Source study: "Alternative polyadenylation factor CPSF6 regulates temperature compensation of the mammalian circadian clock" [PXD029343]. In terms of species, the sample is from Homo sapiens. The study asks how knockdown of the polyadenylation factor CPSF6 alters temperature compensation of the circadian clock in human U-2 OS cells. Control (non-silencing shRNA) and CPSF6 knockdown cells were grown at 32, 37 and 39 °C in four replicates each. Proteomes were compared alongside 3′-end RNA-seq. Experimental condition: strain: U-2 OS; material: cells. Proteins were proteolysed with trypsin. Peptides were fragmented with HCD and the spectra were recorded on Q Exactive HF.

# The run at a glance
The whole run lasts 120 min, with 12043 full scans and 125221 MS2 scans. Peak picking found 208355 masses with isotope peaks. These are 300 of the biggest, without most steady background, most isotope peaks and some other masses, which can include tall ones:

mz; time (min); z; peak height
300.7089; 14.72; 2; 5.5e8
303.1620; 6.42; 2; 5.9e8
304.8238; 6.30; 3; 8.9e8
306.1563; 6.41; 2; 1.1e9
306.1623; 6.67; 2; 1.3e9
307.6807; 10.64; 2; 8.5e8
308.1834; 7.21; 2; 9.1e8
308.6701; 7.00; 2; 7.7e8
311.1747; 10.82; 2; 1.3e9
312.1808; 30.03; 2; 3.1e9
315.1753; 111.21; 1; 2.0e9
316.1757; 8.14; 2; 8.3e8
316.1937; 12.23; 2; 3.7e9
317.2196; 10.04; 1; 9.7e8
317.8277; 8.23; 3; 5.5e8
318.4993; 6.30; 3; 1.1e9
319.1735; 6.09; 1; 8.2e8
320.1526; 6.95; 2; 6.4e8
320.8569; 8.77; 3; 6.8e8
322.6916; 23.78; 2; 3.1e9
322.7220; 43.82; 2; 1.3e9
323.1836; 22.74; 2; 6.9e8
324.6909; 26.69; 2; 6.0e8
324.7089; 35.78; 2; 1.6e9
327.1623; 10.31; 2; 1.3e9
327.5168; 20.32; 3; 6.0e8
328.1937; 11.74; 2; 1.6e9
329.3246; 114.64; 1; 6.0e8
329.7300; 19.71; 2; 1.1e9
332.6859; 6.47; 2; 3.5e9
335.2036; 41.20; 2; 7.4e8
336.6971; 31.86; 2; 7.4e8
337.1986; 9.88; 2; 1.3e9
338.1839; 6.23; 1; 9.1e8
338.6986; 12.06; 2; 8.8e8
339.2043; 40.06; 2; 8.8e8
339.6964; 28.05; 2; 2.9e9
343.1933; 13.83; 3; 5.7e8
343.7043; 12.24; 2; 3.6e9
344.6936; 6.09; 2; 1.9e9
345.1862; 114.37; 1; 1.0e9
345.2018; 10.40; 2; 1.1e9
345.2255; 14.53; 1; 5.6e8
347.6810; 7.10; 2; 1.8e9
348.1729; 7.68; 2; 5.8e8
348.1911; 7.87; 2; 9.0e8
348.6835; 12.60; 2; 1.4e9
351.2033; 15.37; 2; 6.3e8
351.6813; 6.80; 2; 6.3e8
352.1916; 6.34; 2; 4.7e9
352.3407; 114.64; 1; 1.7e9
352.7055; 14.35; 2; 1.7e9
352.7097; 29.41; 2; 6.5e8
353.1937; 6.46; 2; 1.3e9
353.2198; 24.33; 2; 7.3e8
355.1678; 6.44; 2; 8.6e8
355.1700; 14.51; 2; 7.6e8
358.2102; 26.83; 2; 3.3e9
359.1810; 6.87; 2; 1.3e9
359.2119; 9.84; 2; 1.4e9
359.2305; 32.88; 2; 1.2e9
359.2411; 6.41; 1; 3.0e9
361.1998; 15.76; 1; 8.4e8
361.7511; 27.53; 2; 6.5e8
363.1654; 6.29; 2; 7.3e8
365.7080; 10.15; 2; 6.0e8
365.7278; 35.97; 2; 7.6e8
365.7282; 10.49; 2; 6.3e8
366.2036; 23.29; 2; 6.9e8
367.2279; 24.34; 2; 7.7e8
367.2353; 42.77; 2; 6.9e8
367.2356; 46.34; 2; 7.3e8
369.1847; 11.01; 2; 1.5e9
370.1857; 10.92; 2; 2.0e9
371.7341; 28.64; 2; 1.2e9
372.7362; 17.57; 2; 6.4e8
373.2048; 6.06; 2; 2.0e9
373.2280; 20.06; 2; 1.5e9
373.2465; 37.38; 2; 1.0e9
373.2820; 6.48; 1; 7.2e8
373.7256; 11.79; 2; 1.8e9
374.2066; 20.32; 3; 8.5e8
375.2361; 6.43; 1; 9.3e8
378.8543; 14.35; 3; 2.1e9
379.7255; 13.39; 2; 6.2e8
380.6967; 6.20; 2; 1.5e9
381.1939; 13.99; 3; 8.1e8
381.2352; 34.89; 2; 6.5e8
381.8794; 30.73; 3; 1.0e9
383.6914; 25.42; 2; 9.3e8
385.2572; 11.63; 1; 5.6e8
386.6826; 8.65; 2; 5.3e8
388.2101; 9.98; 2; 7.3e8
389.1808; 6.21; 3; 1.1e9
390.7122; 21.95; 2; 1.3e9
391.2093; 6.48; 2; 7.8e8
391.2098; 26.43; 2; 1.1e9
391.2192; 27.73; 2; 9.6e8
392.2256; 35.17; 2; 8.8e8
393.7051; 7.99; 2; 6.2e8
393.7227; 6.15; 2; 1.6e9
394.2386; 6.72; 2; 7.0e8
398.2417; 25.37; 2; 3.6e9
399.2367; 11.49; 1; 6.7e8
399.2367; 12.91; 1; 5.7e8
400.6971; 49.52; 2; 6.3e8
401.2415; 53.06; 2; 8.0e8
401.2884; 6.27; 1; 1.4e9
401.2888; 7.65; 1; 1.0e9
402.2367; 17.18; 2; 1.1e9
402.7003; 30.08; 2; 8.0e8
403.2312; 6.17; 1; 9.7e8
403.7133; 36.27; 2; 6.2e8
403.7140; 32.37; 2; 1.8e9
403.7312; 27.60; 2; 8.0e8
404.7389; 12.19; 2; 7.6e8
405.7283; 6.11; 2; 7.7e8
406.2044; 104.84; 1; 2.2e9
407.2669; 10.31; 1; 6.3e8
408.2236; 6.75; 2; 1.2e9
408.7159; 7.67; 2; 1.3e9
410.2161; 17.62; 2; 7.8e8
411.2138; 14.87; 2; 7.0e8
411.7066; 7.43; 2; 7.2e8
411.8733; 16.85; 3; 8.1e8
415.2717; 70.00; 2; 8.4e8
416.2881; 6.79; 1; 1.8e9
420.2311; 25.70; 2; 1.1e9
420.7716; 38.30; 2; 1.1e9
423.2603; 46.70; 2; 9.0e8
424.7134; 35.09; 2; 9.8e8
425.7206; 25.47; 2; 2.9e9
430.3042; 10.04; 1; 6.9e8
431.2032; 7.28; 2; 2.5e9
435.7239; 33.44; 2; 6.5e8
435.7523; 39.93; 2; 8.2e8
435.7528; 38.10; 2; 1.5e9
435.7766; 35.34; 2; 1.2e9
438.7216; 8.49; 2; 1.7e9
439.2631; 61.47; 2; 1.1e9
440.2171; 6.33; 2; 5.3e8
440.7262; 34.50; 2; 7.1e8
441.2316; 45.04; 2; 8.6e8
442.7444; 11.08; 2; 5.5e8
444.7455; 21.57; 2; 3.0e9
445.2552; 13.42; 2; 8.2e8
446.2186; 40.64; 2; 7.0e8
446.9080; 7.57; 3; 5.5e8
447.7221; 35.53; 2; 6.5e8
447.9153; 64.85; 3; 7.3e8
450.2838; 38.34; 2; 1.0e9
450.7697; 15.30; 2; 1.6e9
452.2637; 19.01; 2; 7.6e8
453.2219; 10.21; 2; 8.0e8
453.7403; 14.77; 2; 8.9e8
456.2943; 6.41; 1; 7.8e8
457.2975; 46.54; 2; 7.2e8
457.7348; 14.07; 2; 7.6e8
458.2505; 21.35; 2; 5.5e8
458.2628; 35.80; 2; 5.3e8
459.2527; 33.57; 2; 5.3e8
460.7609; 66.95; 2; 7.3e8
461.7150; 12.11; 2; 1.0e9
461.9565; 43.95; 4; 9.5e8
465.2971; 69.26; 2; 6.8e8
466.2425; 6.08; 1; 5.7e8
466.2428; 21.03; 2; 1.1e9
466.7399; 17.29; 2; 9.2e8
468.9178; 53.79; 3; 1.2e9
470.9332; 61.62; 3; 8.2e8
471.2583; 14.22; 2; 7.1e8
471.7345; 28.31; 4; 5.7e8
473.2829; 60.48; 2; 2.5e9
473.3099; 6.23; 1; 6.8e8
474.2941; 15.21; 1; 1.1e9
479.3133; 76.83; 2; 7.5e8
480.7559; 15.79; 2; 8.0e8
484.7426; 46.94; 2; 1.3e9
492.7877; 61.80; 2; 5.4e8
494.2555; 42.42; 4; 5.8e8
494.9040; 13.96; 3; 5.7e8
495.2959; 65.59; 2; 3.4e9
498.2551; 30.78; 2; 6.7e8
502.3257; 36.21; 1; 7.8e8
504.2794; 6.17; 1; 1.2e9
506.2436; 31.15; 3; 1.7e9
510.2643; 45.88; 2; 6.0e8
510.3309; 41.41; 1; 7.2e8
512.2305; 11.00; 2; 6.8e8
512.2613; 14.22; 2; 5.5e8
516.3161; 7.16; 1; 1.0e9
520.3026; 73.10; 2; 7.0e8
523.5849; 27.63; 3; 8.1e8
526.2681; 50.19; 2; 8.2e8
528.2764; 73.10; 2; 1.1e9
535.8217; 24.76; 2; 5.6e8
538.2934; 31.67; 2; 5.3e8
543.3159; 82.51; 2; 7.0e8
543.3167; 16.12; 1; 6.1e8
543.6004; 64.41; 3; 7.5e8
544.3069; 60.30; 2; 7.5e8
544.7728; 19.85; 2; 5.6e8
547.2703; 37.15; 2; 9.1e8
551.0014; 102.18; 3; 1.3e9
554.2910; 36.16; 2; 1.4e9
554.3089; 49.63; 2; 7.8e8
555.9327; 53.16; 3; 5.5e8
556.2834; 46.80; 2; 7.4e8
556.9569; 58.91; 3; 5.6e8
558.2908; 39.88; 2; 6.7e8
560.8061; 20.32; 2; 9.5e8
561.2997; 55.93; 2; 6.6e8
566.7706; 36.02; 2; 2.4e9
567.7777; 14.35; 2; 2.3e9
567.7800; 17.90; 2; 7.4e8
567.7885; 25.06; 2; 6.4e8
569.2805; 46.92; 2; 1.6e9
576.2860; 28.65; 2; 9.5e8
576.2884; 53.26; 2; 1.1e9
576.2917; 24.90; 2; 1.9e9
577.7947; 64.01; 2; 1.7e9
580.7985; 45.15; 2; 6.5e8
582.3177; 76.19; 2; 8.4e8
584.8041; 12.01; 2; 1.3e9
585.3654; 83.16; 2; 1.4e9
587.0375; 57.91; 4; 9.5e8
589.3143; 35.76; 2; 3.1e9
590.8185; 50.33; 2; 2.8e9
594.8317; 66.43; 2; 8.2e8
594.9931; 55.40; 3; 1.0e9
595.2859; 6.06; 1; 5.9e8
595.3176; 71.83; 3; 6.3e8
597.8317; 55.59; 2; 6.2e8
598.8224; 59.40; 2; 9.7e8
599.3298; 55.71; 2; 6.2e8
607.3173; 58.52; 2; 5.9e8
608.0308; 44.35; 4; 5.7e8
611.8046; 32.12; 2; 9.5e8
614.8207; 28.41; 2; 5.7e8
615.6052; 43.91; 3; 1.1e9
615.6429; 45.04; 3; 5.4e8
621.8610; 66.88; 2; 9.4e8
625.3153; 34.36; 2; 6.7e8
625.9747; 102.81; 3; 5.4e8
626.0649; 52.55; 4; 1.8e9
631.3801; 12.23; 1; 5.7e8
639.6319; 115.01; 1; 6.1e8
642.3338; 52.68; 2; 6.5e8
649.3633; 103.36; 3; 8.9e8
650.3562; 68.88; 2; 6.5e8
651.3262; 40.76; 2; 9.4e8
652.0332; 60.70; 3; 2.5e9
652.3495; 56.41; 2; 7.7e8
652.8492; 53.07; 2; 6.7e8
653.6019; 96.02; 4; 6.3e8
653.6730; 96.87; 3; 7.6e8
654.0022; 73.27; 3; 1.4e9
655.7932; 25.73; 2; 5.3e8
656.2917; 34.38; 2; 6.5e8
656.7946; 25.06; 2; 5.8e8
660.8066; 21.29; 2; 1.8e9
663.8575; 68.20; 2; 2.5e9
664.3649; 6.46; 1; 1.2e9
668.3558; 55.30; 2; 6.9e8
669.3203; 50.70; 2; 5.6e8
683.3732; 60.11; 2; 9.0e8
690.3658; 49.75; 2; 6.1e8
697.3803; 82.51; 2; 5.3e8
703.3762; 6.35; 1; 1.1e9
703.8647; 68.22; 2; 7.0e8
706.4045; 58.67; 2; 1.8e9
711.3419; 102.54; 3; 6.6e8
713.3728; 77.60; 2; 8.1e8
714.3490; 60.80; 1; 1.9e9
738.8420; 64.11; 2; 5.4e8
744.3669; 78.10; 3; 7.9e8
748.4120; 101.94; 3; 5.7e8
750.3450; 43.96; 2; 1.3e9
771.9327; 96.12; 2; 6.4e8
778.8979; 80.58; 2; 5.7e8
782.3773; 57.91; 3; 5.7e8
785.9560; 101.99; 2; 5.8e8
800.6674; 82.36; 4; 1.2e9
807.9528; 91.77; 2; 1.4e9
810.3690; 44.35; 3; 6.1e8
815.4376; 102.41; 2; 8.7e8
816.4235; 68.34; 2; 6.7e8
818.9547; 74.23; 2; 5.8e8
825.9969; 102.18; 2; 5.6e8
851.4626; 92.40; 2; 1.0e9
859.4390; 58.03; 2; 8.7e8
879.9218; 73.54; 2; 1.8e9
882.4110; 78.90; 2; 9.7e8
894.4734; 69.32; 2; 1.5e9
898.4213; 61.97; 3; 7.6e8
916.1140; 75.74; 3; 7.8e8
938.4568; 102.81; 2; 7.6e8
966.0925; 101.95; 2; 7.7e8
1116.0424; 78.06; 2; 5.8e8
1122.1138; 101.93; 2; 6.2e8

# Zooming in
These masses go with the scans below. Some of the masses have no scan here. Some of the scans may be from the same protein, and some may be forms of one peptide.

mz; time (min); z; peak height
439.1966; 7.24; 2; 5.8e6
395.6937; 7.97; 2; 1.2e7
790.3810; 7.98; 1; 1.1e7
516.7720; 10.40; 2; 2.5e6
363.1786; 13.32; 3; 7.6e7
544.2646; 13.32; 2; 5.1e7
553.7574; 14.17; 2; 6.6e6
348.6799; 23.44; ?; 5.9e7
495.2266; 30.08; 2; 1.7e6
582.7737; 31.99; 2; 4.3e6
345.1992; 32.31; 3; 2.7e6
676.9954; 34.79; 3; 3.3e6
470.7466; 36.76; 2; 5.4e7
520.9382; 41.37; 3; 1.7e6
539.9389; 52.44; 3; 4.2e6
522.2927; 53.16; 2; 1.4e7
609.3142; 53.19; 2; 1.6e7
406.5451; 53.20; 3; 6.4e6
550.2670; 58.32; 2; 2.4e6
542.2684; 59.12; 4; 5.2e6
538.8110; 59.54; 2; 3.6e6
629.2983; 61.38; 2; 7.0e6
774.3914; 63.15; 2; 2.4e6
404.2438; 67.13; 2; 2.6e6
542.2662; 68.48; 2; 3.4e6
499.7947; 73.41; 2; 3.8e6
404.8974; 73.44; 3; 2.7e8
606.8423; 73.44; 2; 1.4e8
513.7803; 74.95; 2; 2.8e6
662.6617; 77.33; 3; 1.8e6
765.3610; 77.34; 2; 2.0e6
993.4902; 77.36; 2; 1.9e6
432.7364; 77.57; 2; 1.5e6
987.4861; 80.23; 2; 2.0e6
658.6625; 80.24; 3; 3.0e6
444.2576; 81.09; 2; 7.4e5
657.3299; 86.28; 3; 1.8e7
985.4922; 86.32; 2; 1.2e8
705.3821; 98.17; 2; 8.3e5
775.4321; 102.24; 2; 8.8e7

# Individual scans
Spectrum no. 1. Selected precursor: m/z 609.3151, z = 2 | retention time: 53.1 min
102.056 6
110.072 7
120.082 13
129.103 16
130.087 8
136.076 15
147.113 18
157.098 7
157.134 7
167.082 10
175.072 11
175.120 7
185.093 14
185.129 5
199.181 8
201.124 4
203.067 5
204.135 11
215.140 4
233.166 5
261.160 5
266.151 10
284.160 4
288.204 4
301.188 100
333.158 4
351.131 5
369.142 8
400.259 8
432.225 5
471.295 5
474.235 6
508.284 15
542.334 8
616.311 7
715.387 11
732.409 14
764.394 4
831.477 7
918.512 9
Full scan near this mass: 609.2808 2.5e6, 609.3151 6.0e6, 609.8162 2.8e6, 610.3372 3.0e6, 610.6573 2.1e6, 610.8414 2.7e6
Annotation:
y1 +K: 147.11
y2 +G: 204.14
y3 +P: 301.19
y4 +V: 400.26
y5 +A: 471.30
y6 +A: 542.33
y7 +W[Trp->Kynurenin]: 732.41
y8 +V: 831.48
y9 +S: 918.51
y10²⁺ +P: 508.28
b2 +DS: 203.07
y1-H2O: 129.10
y1-NH3: 130.09
y3-NH3: 284.16
y7-NH3: 715.39
b4-H2O: 369.14
a2: 175.07
internal SP-CO: 157.10
internal SP-H2O: 167.08
internal SP: 185.09
internal W[Trp->Kynurenin]AA: 333.16
internal VW[Trp->Kynurenin]AA: 432.23
internal PSVW[Trp->Kynurenin]: 474.24
internal PSVW[Trp->Kynurenin]AA: 616.31
Peptide: DSPSVW[Trp->Kynurenin]AAVPGK
Certainty: 90%
Source protein: Profilin-1 (PFN1, P07737)

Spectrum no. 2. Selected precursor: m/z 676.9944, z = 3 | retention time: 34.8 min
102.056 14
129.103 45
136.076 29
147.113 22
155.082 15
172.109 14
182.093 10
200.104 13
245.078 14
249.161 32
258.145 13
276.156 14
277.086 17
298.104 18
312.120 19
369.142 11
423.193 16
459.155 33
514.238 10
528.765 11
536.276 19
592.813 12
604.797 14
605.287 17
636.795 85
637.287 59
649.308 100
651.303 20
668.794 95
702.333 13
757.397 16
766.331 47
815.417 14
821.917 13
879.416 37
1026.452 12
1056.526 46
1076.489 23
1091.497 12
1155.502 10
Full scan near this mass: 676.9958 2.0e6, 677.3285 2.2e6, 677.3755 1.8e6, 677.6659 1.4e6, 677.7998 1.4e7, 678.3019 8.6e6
Annotation:
y1 +K: 147.11
y2 +E: 276.16
y10: 1056.53
y10²⁺: 528.77
y11²⁺ +K: 592.81
y14²⁺ +ETV: 757.40
y15²⁺ +E: 821.92
b2 +ED: 245.08
y1-H2O: 129.10
y2-H2O: 258.15
b3-H2O: 298.10
b4-H2O: 369.14
b13-NH3²⁺: 668.79
a1: 102.06
Peptide: EDAAEETVKPGPEEGTLEK
Certainty: 90%
Source protein: Microtubule-associated protein 1A (MAP1A, P78559)
Likely also present: QAEM[Oxidation]LDDLM[Oxidation]EK (2+, m/z 677.80): b2 200.10, y3 423.19, y4 536.28, y5 651.30, y6 766.33, y7 879.42, y8 1026.45, y9 1155.50

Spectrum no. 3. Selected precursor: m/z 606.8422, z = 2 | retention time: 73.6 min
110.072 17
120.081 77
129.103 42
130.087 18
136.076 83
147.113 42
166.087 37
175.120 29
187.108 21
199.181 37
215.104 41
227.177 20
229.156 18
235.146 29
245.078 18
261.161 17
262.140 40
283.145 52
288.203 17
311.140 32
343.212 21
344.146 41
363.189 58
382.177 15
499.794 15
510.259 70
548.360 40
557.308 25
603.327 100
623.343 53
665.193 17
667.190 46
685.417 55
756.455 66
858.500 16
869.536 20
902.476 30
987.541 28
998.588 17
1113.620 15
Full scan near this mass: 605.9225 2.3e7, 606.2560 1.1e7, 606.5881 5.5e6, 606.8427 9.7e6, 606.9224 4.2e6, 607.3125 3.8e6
Annotation:
y1 +R: 175.12
y2 +L: 288.20
y4 +FL: 548.36
y5 +H: 685.42
y5²⁺: 343.21
y6 +A: 756.46
y7 +L: 869.54
y8 +E: 998.59
y8²⁺: 499.79
y9²⁺ +D: 557.31
b2 +VD: 215.10
b3 +E: 344.15
b5-H2O: 510.26
a2: 187.11
internal LL-CO: 199.18
internal LL: 227.18
internal DE: 245.08
internal FL: 261.16
imm H: 110.07
imm F: 120.08
Peptide: VDELAHFLLR
Certainty: 99%
Source protein: Melanoma-associated antigen 4 (MAGEA4, P43358)

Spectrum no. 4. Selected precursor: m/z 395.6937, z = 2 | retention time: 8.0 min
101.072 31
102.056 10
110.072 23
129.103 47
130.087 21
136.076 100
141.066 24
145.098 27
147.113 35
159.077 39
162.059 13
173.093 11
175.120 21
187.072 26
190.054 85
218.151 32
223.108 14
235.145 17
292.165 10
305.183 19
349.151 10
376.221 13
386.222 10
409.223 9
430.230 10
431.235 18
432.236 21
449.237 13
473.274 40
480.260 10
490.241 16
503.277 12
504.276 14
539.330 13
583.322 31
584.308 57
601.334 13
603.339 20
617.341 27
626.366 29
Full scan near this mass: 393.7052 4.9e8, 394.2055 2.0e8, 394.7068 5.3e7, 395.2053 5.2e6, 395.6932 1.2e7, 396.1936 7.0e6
Annotation:
y1 +K: 147.11
y2 +A: 218.15
y3 +S: 305.18
y4 +A: 376.22
y5 +P: 473.27
y6 +Q: 601.33
b1 +[Acetyl]-M[Oxidation]: 190.05
y1-H2O: 129.10
y1-NH3: 130.09
y6-H2O: 583.32
y6-NH3: 584.31
y6-H2O²⁺: 292.17
a1: 162.06
imm Q: 101.07
Peptide: [Acetyl]-M[Oxidation]QPASAK
Certainty: 99%
Source protein: Prostaglandin E synthase 3 (PTGES3, Q15185)

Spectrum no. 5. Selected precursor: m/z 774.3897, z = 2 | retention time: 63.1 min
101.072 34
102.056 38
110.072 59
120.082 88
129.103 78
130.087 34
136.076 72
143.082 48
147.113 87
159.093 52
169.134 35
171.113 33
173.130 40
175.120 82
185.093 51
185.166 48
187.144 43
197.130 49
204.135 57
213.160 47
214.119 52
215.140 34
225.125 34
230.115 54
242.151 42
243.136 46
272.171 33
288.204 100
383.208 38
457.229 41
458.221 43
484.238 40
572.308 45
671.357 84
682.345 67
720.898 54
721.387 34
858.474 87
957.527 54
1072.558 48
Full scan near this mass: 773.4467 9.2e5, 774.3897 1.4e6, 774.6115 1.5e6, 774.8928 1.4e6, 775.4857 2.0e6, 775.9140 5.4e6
Annotation: no assignments
Peptide: not identified

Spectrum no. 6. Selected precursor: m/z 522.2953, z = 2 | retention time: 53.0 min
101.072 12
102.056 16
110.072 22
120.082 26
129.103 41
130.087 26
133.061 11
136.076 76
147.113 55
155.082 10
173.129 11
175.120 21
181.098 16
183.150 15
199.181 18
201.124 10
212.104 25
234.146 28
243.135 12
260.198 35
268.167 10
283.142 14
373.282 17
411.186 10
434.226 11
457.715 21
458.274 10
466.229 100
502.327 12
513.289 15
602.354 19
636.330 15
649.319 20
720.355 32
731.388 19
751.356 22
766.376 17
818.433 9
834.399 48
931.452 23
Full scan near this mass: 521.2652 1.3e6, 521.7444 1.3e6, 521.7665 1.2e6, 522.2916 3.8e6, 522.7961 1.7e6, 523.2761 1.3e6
Annotation:
y1 +K: 147.11
y2 +L: 260.20
y6: 602.35
y7 +E: 731.39
y1-H2O: 129.10
y1-NH3: 130.09
b8-H2O: 766.38
a1: 101.07
p-H2O²⁺: 513.29
imm E: 102.06
Peptide: QALEGLGDLK
Certainty: 90%
Source protein: Histidine--tRNA ligase, cytoplasmic (HARS1, P12081) (or a close relative)

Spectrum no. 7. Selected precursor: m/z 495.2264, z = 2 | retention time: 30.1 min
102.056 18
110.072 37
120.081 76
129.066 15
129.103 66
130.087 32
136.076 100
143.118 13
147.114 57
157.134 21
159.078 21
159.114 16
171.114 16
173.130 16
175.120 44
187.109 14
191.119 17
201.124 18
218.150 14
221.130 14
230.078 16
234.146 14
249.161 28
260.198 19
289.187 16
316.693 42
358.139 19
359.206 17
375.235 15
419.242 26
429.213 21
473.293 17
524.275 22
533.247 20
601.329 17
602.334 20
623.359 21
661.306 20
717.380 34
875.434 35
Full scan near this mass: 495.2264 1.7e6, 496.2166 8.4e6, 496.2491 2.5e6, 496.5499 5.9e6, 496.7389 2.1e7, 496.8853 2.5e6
Annotation:
y1 +R: 175.12
y4 +WGD: 533.25
y5 +Q: 661.31
b3 +DGG: 230.08
Peptide: DGGVQWGDR
Certainty: 90%
Source protein: Immunoglobulin superfamily member 3 (IGSF3, O75054)

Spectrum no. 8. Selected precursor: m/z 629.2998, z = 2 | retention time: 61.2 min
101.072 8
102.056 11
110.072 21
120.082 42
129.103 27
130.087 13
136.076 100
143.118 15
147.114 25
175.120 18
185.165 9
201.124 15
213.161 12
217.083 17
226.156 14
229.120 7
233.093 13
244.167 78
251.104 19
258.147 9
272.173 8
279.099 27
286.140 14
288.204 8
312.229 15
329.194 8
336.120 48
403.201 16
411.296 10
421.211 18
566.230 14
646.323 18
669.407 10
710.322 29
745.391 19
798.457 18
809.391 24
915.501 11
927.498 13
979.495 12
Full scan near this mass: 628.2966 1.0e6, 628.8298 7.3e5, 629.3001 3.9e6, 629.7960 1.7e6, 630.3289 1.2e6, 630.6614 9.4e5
Annotation:
y1 +K: 147.11
y2 +P: 244.17
y6: 710.32
y7 +V: 809.39
y9 +GL: 979.50
b2 +YD: 279.10
b3 +G: 336.12
y1-H2O: 129.10
y1-NH3: 130.09
y2-H2O: 226.16
y6-CH4SO: 646.32
y7-CH4SO: 745.39
y9-CH4SO: 915.50
a2: 251.10
internal LV-CO: 185.17
internal LV: 213.16
internal DGL: 286.14
imm F: 120.08
imm Y: 136.08
Peptide: YDGLVGM[Oxidation]FDPK
Certainty: 99%
Source protein: Histidine--tRNA ligase, cytoplasmic (HARS1, P12081) (or a close relative)

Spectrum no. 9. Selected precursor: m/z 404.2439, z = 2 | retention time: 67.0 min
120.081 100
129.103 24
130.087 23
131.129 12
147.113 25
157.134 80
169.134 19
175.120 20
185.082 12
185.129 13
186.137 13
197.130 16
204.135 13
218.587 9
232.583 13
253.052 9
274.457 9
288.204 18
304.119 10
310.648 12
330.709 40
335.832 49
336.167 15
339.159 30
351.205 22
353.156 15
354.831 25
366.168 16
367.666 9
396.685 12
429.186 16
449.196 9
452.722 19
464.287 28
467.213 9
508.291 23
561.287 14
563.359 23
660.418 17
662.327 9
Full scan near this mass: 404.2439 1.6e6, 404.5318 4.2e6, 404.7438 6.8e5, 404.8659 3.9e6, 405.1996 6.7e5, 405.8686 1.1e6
Annotation:
y1 +K: 147.11
y2 +G: 204.14
y3 +F: 351.21
y4 +I: 464.29
y5 +V: 563.36
y6 +P: 660.42
y6²⁺: 330.71
y1-H2O: 129.10
y1-NH3: 130.09
imm F: 120.08
Peptide: FPVIFGK
Certainty: 99%
Source protein: Melanoma-associated antigen 4 (MAGEA4, P43358) (or a close relative)

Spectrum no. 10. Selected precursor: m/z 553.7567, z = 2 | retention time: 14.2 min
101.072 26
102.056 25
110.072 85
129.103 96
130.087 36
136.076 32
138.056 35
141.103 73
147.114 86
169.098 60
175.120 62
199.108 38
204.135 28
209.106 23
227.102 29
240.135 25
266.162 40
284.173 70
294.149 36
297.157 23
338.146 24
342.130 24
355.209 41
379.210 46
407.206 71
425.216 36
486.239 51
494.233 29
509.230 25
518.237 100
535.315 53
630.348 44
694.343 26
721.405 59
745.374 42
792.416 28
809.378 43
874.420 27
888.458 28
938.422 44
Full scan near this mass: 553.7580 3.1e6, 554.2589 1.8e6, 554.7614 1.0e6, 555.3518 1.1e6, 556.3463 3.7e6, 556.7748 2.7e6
Annotation:
y1 +K: 147.11
y2 +M[Oxidation]: 294.15
y4 +AE: 494.23
y5²⁺ +V: 297.16
y6 +T: 694.34
y7 +D: 809.38
y8 +E: 938.42
y9²⁺ +P: 518.24
b2 +AP: 169.10
y1-H2O: 129.10
y1-NH3: 130.09
y6-CH4SO: 630.35
y7-CH4SO: 745.37
y8-CH4SO: 874.42
y9-CH4SO²⁺: 486.24
y9-H2O²⁺: 509.23
a2: 141.10
internal PED: 342.13
imm E: 102.06
Peptide: APEDTVAEM[Oxidation]K
Certainty: 99%
Source protein: Microtubule-associated protein 1A (MAP1A, P78559)

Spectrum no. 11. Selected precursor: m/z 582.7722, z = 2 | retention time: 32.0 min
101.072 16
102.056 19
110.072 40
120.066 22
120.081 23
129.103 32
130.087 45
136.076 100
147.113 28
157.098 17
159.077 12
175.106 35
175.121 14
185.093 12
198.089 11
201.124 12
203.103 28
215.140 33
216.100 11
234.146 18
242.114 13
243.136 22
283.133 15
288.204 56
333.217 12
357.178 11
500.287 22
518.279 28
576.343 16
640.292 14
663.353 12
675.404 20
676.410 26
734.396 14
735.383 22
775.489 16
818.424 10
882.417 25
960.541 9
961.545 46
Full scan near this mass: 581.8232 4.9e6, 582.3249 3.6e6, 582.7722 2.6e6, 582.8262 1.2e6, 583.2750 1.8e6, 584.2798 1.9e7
Annotation:
y1 +T: 120.07
y2 +Y: 283.13
b2 +LE: 243.14
b3 +N: 357.18
b7: 735.38
b8 +M[Oxidation]: 882.42
y1-H2O: 102.06
b8-CH4SO: 818.42
a2: 215.14
imm H: 110.07
imm Y: 136.08
Peptide: LENLHGAM[Oxidation]YT
Certainty: 99%
Source protein: E3 ubiquitin-protein ligase RNF181 (RNF181, Q9P0P0)

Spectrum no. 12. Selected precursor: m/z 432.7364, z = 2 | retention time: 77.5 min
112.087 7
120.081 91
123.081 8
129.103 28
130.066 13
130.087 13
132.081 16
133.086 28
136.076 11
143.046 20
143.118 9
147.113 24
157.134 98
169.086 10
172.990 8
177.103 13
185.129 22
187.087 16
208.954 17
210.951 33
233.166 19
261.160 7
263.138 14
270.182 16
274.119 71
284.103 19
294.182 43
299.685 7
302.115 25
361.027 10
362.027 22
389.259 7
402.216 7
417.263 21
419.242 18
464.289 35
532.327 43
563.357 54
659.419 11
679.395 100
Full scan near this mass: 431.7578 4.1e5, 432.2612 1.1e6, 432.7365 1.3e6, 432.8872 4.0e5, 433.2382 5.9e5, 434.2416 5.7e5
Annotation:
y1 +K: 147.11
y2 +F: 294.18
y4 +GI: 464.29
y5 +V: 563.36
b2 +DW: 302.12
y1-H2O: 129.10
y1-NH3: 130.09
y3-H2O: 389.26
b2-H2O: 284.10
a2: 274.12
internal VGI: 270.18
imm F: 120.08
Peptide: DWVGIFK
Certainty: 99%
Source protein: Tax1-binding protein 1 (TAX1BP1, Q86VP1)

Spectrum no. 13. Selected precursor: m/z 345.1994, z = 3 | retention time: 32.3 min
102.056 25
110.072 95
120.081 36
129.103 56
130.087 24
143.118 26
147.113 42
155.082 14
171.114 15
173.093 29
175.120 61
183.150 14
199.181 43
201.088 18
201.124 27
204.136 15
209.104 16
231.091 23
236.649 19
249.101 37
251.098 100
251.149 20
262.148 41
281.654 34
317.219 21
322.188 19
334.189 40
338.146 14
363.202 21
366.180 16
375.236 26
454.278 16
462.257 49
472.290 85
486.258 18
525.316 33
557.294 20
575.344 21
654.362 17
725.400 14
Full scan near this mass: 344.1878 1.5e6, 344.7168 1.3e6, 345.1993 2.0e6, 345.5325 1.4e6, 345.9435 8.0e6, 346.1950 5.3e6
Annotation:
y1 +R: 175.12
y2 +S: 262.15
y3 +I: 375.24
y4 +P: 472.29
y4²⁺: 236.65
b3 +PVH: 334.19
b5²⁺ +ID: 281.65
y4-H2O: 454.28
internal HID: 366.18
imm H: 110.07
Peptide: PVHIDPISR
Certainty: 99%
Source protein: RNA-binding protein 12B (RBM12B, Q8IXT5)

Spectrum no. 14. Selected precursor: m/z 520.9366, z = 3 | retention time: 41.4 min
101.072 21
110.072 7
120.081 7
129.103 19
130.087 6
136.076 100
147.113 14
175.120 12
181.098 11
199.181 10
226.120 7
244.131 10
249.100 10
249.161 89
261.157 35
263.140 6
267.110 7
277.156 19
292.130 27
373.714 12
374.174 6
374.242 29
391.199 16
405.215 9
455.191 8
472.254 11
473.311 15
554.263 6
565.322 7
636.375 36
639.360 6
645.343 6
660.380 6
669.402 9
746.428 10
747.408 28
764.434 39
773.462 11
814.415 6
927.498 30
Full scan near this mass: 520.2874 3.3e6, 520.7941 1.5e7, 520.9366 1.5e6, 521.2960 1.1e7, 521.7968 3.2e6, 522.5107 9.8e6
Annotation: no assignments
Peptide: unknown

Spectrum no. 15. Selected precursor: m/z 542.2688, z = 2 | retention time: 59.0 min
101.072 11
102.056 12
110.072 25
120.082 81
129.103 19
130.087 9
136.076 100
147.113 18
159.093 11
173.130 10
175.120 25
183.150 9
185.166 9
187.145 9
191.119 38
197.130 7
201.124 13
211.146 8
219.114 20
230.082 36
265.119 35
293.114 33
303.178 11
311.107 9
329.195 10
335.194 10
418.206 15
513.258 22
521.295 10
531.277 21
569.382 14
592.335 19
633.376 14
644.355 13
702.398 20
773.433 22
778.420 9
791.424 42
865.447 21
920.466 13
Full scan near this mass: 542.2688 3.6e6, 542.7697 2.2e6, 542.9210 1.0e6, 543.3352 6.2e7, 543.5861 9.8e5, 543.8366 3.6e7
Annotation:
y1 +R: 175.12
y3 +GP: 329.20
y5 +LW[Oxidation]: 644.36
y6 +F: 791.42
y7 +E: 920.47
b2 +YE: 293.11
y4-H2O: 513.26
a2: 265.12
imm E: 102.06
imm F: 120.08
imm Y: 136.08
imm W: 159.09
Peptide: YEFLW[Oxidation]GPR
Certainty: 75%
Also possible: another sequence or form 25%
Source protein: Melanoma-associated antigen 4 (MAGEA4, P43358) (or a close relative), if the peptide is right

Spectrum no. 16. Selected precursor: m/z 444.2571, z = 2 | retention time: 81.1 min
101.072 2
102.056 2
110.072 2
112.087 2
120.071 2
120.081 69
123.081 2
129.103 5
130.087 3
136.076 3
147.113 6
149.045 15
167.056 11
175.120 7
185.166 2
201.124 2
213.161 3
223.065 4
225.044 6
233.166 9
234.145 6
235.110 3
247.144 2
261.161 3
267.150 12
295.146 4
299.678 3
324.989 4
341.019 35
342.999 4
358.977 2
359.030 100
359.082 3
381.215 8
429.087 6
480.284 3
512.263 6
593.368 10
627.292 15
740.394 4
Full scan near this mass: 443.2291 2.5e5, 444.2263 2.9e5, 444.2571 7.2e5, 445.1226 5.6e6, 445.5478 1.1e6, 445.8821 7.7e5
Annotation:
y1 +K: 147.11
y2 +S: 234.15
y3 +F: 381.22
y4 +V: 480.28
y5 +L: 593.37
b2 +FF: 295.15
y1-H2O: 129.10
y1-NH3: 130.09
a2: 267.15
imm F: 120.08
Peptide: FFLVFSK
Certainty: 99%
Source protein: Poly(A) polymerase alpha (PAPOLA, P51003) (or a close relative)

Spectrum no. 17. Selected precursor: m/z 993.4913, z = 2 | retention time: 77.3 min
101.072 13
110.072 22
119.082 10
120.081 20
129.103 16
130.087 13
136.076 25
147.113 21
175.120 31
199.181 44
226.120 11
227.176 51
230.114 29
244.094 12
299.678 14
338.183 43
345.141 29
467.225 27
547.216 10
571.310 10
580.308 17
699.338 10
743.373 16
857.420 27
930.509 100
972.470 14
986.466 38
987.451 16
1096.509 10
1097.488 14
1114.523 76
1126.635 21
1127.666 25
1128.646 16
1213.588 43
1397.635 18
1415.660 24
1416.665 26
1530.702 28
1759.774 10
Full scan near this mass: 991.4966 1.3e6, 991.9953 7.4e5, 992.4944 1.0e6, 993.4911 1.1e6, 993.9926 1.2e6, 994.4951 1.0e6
Annotation:
y1 +R: 175.12
y2 +Y: 338.18
y3 +E: 467.23
y4 +L: 580.31
y5 +Y: 743.37
y6 +N: 857.42
y7 +E: 986.47
y8 +Q: 1114.52
y9 +V: 1213.59
y10 +W[Oxidation]: 1415.66
y11 +D: 1530.70
y13 +TQ: 1759.77
b2 +LL: 227.18
b5 +TQD: 571.31
y8-H2O: 1096.51
y8-NH3: 1097.49
y10-H2O: 1397.64
y10-H2O²⁺: 699.34
a2: 199.18
internal TQ: 230.11
internal QD: 244.09
internal TQD: 345.14
internal TQDW[Oxidation]: 547.22
imm Q: 101.07
imm Y: 136.08
y10+i: 1416.67
Peptide: LLTQDW[Oxidation]VQENYLEYR
Certainty: 90%
Source protein: Melanoma-associated antigen 4 (MAGEA4, P43358) (or a close relative)

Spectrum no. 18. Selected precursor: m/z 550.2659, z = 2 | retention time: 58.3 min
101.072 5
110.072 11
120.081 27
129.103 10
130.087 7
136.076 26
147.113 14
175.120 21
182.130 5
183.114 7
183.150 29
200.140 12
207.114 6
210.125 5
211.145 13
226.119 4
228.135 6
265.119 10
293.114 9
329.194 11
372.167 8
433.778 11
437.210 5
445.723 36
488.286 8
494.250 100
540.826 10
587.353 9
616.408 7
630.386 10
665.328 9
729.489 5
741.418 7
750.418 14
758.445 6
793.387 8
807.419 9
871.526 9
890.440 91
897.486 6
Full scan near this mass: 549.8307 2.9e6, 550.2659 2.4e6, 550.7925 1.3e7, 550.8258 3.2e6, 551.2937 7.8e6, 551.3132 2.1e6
Annotation: no assignments
Peptide: not identified

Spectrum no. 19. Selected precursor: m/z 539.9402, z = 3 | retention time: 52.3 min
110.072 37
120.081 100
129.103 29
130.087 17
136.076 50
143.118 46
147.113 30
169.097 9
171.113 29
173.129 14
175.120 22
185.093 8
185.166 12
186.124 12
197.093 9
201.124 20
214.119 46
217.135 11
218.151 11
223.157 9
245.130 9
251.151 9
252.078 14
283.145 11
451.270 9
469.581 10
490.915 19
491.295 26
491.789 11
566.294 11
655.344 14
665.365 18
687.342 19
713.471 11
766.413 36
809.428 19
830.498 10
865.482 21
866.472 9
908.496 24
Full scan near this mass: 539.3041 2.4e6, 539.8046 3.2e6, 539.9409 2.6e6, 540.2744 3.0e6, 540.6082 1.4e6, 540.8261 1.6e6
Annotation:
y1 +K: 147.11
y2 +A: 218.15
y12²⁺: 687.34
y13³⁺ +P: 490.92
b2 +FP: 245.13
y1-H2O: 129.10
y1-NH3: 130.09
y2-NH3: 201.12
y12-CH4SO²⁺: 655.34
a2: 217.14
imm H: 110.07
imm F: 120.08
Peptide: FPSLLTHNEN[Deamidated]M[Oxidation]VAK
Certainty: 20%
Also possible: FPSLLTHN[Deamidated]ENM[Oxidation]VAK 20%; another sequence or form 60%
Source protein: Large ribosomal subunit protein uL1 (RPL10A, P62906), if the peptide is right

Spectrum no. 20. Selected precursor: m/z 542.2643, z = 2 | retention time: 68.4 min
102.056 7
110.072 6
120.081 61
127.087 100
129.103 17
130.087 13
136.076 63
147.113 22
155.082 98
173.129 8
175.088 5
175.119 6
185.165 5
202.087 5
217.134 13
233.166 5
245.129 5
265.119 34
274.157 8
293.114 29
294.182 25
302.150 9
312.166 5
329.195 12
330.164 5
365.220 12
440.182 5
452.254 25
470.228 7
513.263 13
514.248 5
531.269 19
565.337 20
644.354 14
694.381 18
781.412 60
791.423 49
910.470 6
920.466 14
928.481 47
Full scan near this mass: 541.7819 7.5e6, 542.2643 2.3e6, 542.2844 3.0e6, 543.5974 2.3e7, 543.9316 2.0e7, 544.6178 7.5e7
Annotation:
y1 +R: 175.12
y3 +GP: 329.20
y4 +W[Oxidation]: 531.27
y5 +L: 644.35
y6 +F: 791.42
y7 +E: 920.47
b2 +YE: 293.11
b3 +F: 440.18
y3-NH3: 312.17
a2: 265.12
imm E: 102.06
imm F: 120.08
imm Y: 136.08
Peptide: YEFLW[Oxidation]GPR
Certainty: 90%
Source protein: Melanoma-associated antigen 4 (MAGEA4, P43358) (or a close relative)

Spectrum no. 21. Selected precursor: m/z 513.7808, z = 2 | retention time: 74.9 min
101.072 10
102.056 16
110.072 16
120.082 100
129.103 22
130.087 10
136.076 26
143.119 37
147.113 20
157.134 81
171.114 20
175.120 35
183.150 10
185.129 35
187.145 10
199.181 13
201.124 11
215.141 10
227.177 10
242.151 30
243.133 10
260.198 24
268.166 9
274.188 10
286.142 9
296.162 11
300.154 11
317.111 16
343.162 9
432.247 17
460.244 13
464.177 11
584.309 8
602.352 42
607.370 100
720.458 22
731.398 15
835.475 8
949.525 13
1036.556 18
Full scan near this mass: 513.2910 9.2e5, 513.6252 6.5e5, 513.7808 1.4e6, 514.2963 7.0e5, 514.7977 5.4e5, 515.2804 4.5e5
Relative to scan 6, the neutral mass is about 17.03 Da lighter. Shared peaks include scan 6's y1, y2, y6 and y7.
Annotation:
y1 +K: 147.11
y2 +L: 260.20
y4 +GD: 432.25
y6 +GL: 602.35
y7 +E: 731.40
b3 +[Gln->pyro-Glu]-QAL: 296.16
y1-H2O: 129.10
y1-NH3: 130.09
a3: 268.17
imm Q: 101.07
imm E: 102.06
Peptide: [Gln->pyro-Glu]-QALEGLGDLK
Certainty: 99%
Source protein: Histidine--tRNA ligase, cytoplasmic (HARS1, P12081) (or a close relative)
Likely also present: ALGLFSNDIPHVVR (3+, m/z 513.29): y1 175.12, b2 185.13, b3 242.15, y2 274.19, y5 607.37, y6 720.46, y8 949.53, y9 1036.56

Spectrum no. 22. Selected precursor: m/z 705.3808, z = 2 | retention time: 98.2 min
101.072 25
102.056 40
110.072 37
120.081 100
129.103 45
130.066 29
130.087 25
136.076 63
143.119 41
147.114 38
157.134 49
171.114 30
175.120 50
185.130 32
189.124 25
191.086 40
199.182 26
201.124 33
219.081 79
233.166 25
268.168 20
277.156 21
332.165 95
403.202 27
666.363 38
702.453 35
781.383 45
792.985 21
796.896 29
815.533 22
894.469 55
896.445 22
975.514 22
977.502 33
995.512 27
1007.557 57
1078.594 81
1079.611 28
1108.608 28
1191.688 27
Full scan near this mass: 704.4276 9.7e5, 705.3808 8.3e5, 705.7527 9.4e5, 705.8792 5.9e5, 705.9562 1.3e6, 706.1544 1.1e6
Annotation:
y1 +R: 175.12
y6: 666.36
y7 +D: 781.38
y8 +L: 894.47
y9 +L: 1007.56
y10 +A: 1078.59
y11 +L: 1191.69
b2 +M[Oxidation]A: 219.08
b3 +L: 332.17
b4 +A: 403.20
b3-CH4SO: 268.17
a2: 191.09
internal AV-CO: 143.12
internal AL-CO: 157.13
internal AV: 171.11
internal AL: 185.13
imm F: 120.08
Peptide: M[Oxidation]ALALLDAVSSFR
Certainty: 99%
Source protein: Atrial natriuretic peptide receptor 2 (NPR2, P20594)

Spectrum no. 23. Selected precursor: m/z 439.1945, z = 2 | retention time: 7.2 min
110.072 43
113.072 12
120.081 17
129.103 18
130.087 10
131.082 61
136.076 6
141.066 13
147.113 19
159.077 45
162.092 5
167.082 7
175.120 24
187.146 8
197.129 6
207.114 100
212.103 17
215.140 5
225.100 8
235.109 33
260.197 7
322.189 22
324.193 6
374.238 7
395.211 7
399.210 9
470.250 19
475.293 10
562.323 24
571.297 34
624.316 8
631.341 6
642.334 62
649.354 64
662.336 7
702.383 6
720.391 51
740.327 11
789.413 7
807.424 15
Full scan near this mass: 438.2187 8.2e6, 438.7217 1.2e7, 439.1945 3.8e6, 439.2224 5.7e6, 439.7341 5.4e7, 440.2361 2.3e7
Annotation:
y1 +R: 175.12
y2 +F: 322.19
y6: 740.33
b2 +HS: 225.10
imm H: 110.07
imm F: 120.08
Peptide: HSSEDFR
Certainty: 90%
Source protein: RNA-binding protein 12B (RBM12B, Q8IXT5)
Likely also present: SFATASHR (2+, m/z 438.72): b2 235.11, y3 399.21, y4 470.25, y5 571.30, y6 642.33

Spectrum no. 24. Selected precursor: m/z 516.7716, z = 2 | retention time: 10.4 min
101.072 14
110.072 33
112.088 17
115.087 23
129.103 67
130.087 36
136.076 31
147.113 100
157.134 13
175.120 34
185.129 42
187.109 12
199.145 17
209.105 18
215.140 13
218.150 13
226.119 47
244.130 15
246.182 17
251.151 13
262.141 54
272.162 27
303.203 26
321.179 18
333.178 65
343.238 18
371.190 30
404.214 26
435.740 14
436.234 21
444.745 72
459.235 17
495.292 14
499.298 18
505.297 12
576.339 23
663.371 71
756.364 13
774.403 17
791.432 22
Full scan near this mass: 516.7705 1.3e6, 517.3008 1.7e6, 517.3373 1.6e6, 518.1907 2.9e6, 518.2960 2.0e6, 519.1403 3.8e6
Annotation:
y1 +K: 147.11
y2 +V: 246.18
y5 +STA: 505.30
y6 +A: 576.34
y7 +S: 663.37
y8 +Q: 791.43
y9²⁺ +P: 444.75
y1-H2O: 129.10
y1-NH3: 130.09
y8-NH3: 774.40
y9-H2O²⁺: 435.74
y9-NH3²⁺: 436.23
internal TAV: 272.16
imm Q: 101.07
Peptide: SGPQSASTAVK
Certainty: 99%
Source protein: Death-inducer obliterator 1 (DIDO1, Q9BTC0)

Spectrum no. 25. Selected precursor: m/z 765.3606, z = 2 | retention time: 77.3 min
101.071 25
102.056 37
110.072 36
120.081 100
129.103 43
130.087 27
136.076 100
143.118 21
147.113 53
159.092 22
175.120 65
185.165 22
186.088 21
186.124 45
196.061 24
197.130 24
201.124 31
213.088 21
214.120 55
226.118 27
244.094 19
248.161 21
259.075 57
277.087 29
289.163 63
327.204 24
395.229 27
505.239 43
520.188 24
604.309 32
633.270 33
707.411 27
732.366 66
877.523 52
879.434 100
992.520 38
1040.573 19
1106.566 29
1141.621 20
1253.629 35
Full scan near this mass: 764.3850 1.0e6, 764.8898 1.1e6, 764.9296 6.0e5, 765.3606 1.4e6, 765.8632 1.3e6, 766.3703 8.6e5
Annotation:
y1 +R: 175.12
y2 +N: 289.16
y4 +TD: 505.24
y5 +V: 604.31
y6 +Q: 732.37
y7 +F: 879.43
y8 +L: 992.52
y9 +N: 1106.57
y10 +F: 1253.63
b2 +EM[Oxidation]: 277.09
b2-CH4SO: 213.09
b2-H2O: 259.08
b4-H2O: 520.19
b5-H2O: 633.27
a1: 102.06
internal VT: 201.12
imm Q: 101.07
imm F: 120.08
Peptide: EM[Oxidation]FNLFQVTDNR
Certainty: 99%
Source protein: Death-inducer obliterator 1 (DIDO1, Q9BTC0)

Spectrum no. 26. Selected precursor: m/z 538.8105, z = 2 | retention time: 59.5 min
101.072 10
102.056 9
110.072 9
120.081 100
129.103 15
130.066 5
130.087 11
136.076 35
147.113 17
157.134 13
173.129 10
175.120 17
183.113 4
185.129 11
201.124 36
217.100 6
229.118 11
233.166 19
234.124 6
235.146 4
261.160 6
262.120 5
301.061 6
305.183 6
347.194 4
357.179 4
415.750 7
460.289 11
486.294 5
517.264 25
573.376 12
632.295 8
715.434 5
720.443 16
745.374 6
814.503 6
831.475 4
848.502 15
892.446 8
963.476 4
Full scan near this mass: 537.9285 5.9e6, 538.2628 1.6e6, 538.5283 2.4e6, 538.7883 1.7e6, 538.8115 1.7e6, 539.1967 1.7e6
Annotation:
y1 +R: 175.12
y4 +TIA: 460.29
y5 +L: 573.38
y6 +F: 720.44
y7 +Q: 848.50
b2 +VE: 229.12
b3 +Q: 357.18
y7-H2O²⁺: 415.75
a2: 201.12
internal FL-CO: 233.17
internal FL: 261.16
imm Q: 101.07
imm E: 102.06
imm F: 120.08
Peptide: VEQFLTIAR
Certainty: 99%
Source protein: Death-inducer obliterator 1 (DIDO1, Q9BTC0)
Likely also present: LAFLDPDTGK (2+, m/z 538.79): y1 147.11, b2 185.13, y3 305.18, y5 517.26, y6 632.30, y7 745.37, y8 892.45, y9 963.48

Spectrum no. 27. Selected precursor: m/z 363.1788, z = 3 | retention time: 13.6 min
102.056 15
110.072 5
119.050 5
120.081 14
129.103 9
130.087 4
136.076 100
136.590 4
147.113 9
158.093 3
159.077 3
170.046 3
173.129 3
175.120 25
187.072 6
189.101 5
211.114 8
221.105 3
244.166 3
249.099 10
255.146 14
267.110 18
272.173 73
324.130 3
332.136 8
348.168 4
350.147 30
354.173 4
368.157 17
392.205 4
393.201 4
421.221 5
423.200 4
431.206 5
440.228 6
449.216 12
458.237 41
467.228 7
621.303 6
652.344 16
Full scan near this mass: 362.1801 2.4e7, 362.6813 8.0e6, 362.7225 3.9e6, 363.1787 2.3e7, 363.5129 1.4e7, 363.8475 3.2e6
Annotation:
y1 +R: 175.12
y2 +P: 272.17
y2²⁺: 136.59
y4 +GE: 458.24
y5 +Y: 621.30
b2 +EH: 267.11
b3 +T: 368.16
b4 +V: 467.23
y1-NH3: 158.09
y2-NH3: 255.15
y4-H2O: 440.23
b2-H2O: 249.10
b3-H2O: 350.15
b4-H2O: 449.22
a1: 102.06
internal GE-CO: 159.08
internal GE: 187.07
imm H: 110.07
imm Y: 136.08
Peptide: EHTVYGEPR
Certainty: 99%
Source protein: Melanoma-associated antigen 4 (MAGEA4, P43358)

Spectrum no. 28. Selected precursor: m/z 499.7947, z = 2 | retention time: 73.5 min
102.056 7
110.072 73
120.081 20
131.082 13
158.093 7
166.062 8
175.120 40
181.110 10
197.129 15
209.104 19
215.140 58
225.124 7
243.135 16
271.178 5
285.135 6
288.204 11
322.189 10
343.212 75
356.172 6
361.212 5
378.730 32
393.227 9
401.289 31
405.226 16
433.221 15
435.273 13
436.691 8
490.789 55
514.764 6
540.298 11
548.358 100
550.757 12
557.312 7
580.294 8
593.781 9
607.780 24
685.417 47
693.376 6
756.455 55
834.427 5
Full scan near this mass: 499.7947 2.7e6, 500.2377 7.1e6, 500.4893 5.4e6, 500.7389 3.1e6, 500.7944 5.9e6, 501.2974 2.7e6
Against scan 3, this peptide measures about 214.10 Da lighter. The two peak together, so the shorter may have broken off the longer in the ion source. Shared peaks include that scan's y1, y2, y4, y5, y5²⁺ and y6.
Annotation:
y1 +R: 175.12
y2 +L: 288.20
y3 +L: 401.29
y4 +F: 548.36
y5 +H: 685.42
y5²⁺: 343.21
y6 +A: 756.46
y6²⁺: 378.73
y7²⁺ +L: 435.27
b2 +EL: 243.14
y1-NH3: 158.09
y2-NH3: 271.18
b2-H2O: 225.12
b4-H2O: 433.22
b5-H2O: 580.29
b6-H2O: 693.38
a1: 102.06
a2: 215.14
p-H2O²⁺: 490.79
internal AH-CO: 181.11
internal AH: 209.10
internal HF: 285.14
internal LAH: 322.19
internal AHF: 356.17
imm H: 110.07
imm F: 120.08
Peptide: ELAHFLLR
Certainty: 99%
Source protein: Melanoma-associated antigen 4 (MAGEA4, P43358)

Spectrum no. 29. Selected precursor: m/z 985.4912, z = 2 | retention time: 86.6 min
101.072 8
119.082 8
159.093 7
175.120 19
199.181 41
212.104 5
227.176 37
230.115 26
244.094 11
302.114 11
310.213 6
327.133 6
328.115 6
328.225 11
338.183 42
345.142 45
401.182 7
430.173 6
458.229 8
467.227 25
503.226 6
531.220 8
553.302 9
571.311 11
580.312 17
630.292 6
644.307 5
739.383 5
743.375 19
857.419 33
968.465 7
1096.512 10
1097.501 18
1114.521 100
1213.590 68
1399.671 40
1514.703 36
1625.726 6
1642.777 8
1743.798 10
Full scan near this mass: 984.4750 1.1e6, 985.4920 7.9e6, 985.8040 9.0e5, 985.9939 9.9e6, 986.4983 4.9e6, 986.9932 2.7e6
Relative to scan 17, this peptide measures about 16.00 Da lighter. The peaks in common include scan 17's y1, y2, y3, y4, y5, y6, y8 and y9. Shifted by that mass: that scan's y10 to 1399.67, y11 to 1514.70, y13 to 1743.80.
Annotation:
y1 +R: 175.12
y2 +Y: 338.18
y3 +E: 467.23
y4 +L: 580.31
y5 +Y: 743.38
y6 +N: 857.42
y8 +QE: 1114.52
y9 +V: 1213.59
y10 +W: 1399.67
y11 +D: 1514.70
y13 +TQ: 1743.80
b2 +LL: 227.18
b3 +T: 328.23
b5 +QD: 571.31
y8-NH3: 1097.50
y12-NH3: 1625.73
b3-H2O: 310.21
b5-H2O: 553.30
b6-H2O: 739.38
a2: 199.18
internal TQ-H2O: 212.10
internal TQ: 230.12
internal QD: 244.09
internal DW: 302.11
internal TQD-H2O: 327.13
internal TQD: 345.14
internal DWV: 401.18
internal QDW: 430.17
internal LTQD: 458.23
internal TQDW: 531.22
imm Q: 101.07
imm W: 159.09
Peptide: LLTQDWVQENYLEYR
Certainty: 99%
Source protein: Melanoma-associated antigen 4 (MAGEA4, P43358) (or a close relative)

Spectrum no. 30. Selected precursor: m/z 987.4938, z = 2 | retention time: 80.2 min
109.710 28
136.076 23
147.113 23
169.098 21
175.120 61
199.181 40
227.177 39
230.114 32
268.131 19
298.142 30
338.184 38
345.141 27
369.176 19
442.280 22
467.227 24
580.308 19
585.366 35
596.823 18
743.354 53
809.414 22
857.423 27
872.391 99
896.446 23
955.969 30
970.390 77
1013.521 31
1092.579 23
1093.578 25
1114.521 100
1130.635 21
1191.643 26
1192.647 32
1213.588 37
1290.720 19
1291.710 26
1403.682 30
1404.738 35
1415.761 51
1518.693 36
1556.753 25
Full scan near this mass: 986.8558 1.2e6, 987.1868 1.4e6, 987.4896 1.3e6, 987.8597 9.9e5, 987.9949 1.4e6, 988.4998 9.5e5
Against scan 29, this peptide measures about 4.01 Da heavier. The peaks in common include that scan's b2, y1, y2, y3, y4, y6, y8 and y9. Moved by the same mass: scan 29's y11 to 1518.69.
Annotation:
y1 +R: 175.12
y2 +Y: 338.18
y3 +E: 467.23
y4 +L: 580.31
y6 +NY: 857.42
y8 +QE: 1114.52
y9 +V: 1213.59
y11 +DW[Trp->Kynurenin]: 1518.69
b2 +LL: 227.18
a2: 199.18
internal TQD: 345.14
imm Y: 136.08
Peptide: LLTQDW[Trp->Kynurenin]VQENYLEYR
Certainty: 90%
Source protein: Melanoma-associated antigen 4 (MAGEA4, P43358) (or a close relative)

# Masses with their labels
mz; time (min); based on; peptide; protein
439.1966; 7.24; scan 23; HSSEDFR; RBM12B
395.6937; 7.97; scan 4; [Acetyl]-M[Oxidation]QPASAK; PTGES3
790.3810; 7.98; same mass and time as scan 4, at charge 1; [Acetyl]-M[Oxidation]QPASAK; PTGES3
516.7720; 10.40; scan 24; SGPQSASTAVK; DIDO1
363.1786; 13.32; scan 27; EHTVYGEPR; MAGEA4
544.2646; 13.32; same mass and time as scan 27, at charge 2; EHTVYGEPR; MAGEA4
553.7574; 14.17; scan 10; APEDTVAEM[Oxidation]K; MAP1A
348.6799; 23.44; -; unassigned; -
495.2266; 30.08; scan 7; DGGVQWGDR; IGSF3
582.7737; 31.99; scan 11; LENLHGAM[Oxidation]YT; RNF181
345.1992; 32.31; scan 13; PVHIDPISR; RBM12B
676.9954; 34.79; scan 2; EDAAEETVKPGPEEGTLEK; MAP1A
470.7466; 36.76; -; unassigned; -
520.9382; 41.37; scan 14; unassigned; -
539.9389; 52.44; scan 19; FPSLLTHNEN[Deamidated]M[Oxidation]VAK (only a guess); RPL10A, if the peptide is right
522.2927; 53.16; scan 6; QALEGLGDLK; HARS1 (or a close relative)
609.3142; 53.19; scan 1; DSPSVW[Trp->Kynurenin]AAVPGK; PFN1
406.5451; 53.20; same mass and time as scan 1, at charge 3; DSPSVW[Trp->Kynurenin]AAVPGK; PFN1
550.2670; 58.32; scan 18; unassigned; -
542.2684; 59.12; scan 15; YEFLW[Oxidation]GPR (uncertain); MAGEA4 (or a close relative), if the peptide is right
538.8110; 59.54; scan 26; VEQFLTIAR; DIDO1
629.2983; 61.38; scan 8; YDGLVGM[Oxidation]FDPK; HARS1 (or a close relative)
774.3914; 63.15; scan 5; unassigned; -
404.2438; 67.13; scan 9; FPVIFGK; MAGEA4 (or a close relative)
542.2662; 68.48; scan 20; YEFLW[Oxidation]GPR; MAGEA4 (or a close relative)
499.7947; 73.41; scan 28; ELAHFLLR; MAGEA4
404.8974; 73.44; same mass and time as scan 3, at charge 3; VDELAHFLLR; MAGEA4
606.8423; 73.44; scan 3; VDELAHFLLR; MAGEA4
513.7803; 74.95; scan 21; [Gln->pyro-Glu]-QALEGLGDLK; HARS1 (or a close relative)
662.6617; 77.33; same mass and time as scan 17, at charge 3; LLTQDW[Oxidation]VQENYLEYR; MAGEA4 (or a close relative)
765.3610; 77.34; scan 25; EM[Oxidation]FNLFQVTDNR; DIDO1
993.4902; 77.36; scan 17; LLTQDW[Oxidation]VQENYLEYR; MAGEA4 (or a close relative)
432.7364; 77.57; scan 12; DWVGIFK; TAX1BP1
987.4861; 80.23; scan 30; LLTQDW[Trp->Kynurenin]VQENYLEYR; MAGEA4 (or a close relative)
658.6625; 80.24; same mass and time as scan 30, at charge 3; LLTQDW[Trp->Kynurenin]VQENYLEYR; MAGEA4 (or a close relative)
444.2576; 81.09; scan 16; FFLVFSK; PAPOLA (or a close relative)
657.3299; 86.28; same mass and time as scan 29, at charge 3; LLTQDWVQENYLEYR; MAGEA4 (or a close relative)
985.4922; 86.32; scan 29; LLTQDWVQENYLEYR; MAGEA4 (or a close relative)
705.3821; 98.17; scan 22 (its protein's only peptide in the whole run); M[Oxidation]ALALLDAVSSFR; NPR2 (rests on one peptide)
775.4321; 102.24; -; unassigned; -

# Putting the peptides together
- Scans 2 and 10: 2 peptides of Microtubule-associated protein 1A (MAP1A, P78559). These scans cover residues 1042-1060 and 1510-1519 of its 2803 residues.
- Scans 3, 9, 17, 20, 27, 28, 29 and 30: 6 peptides of Melanoma-associated antigen 4 (MAGEA4, P43358). These scans cover residues 114-123, 148-154, 236-244, 246-260 and 270-277 of its 317 residues. 3 of the peptides could also come from a close relative. Scan 15 may belong here too.
- Scans 6, 8 and 21: 2 peptides of Histidine--tRNA ligase, cytoplasmic (HARS1, P12081). These scans cover residues 294-303 and 363-373 of its 509 residues. Each could also come from a close relative.
- Scans 13 and 23: 2 peptides of RNA-binding protein 12B (RBM12B, Q8IXT5). These scans cover residues 352-360 and 560-566 of its 1001 residues.
- Scans 24, 25 and 26: 3 peptides of Death-inducer obliterator 1 (DIDO1, Q9BTC0). These scans cover residues 74-82, 123-133 and 709-720 of its 2240 residues.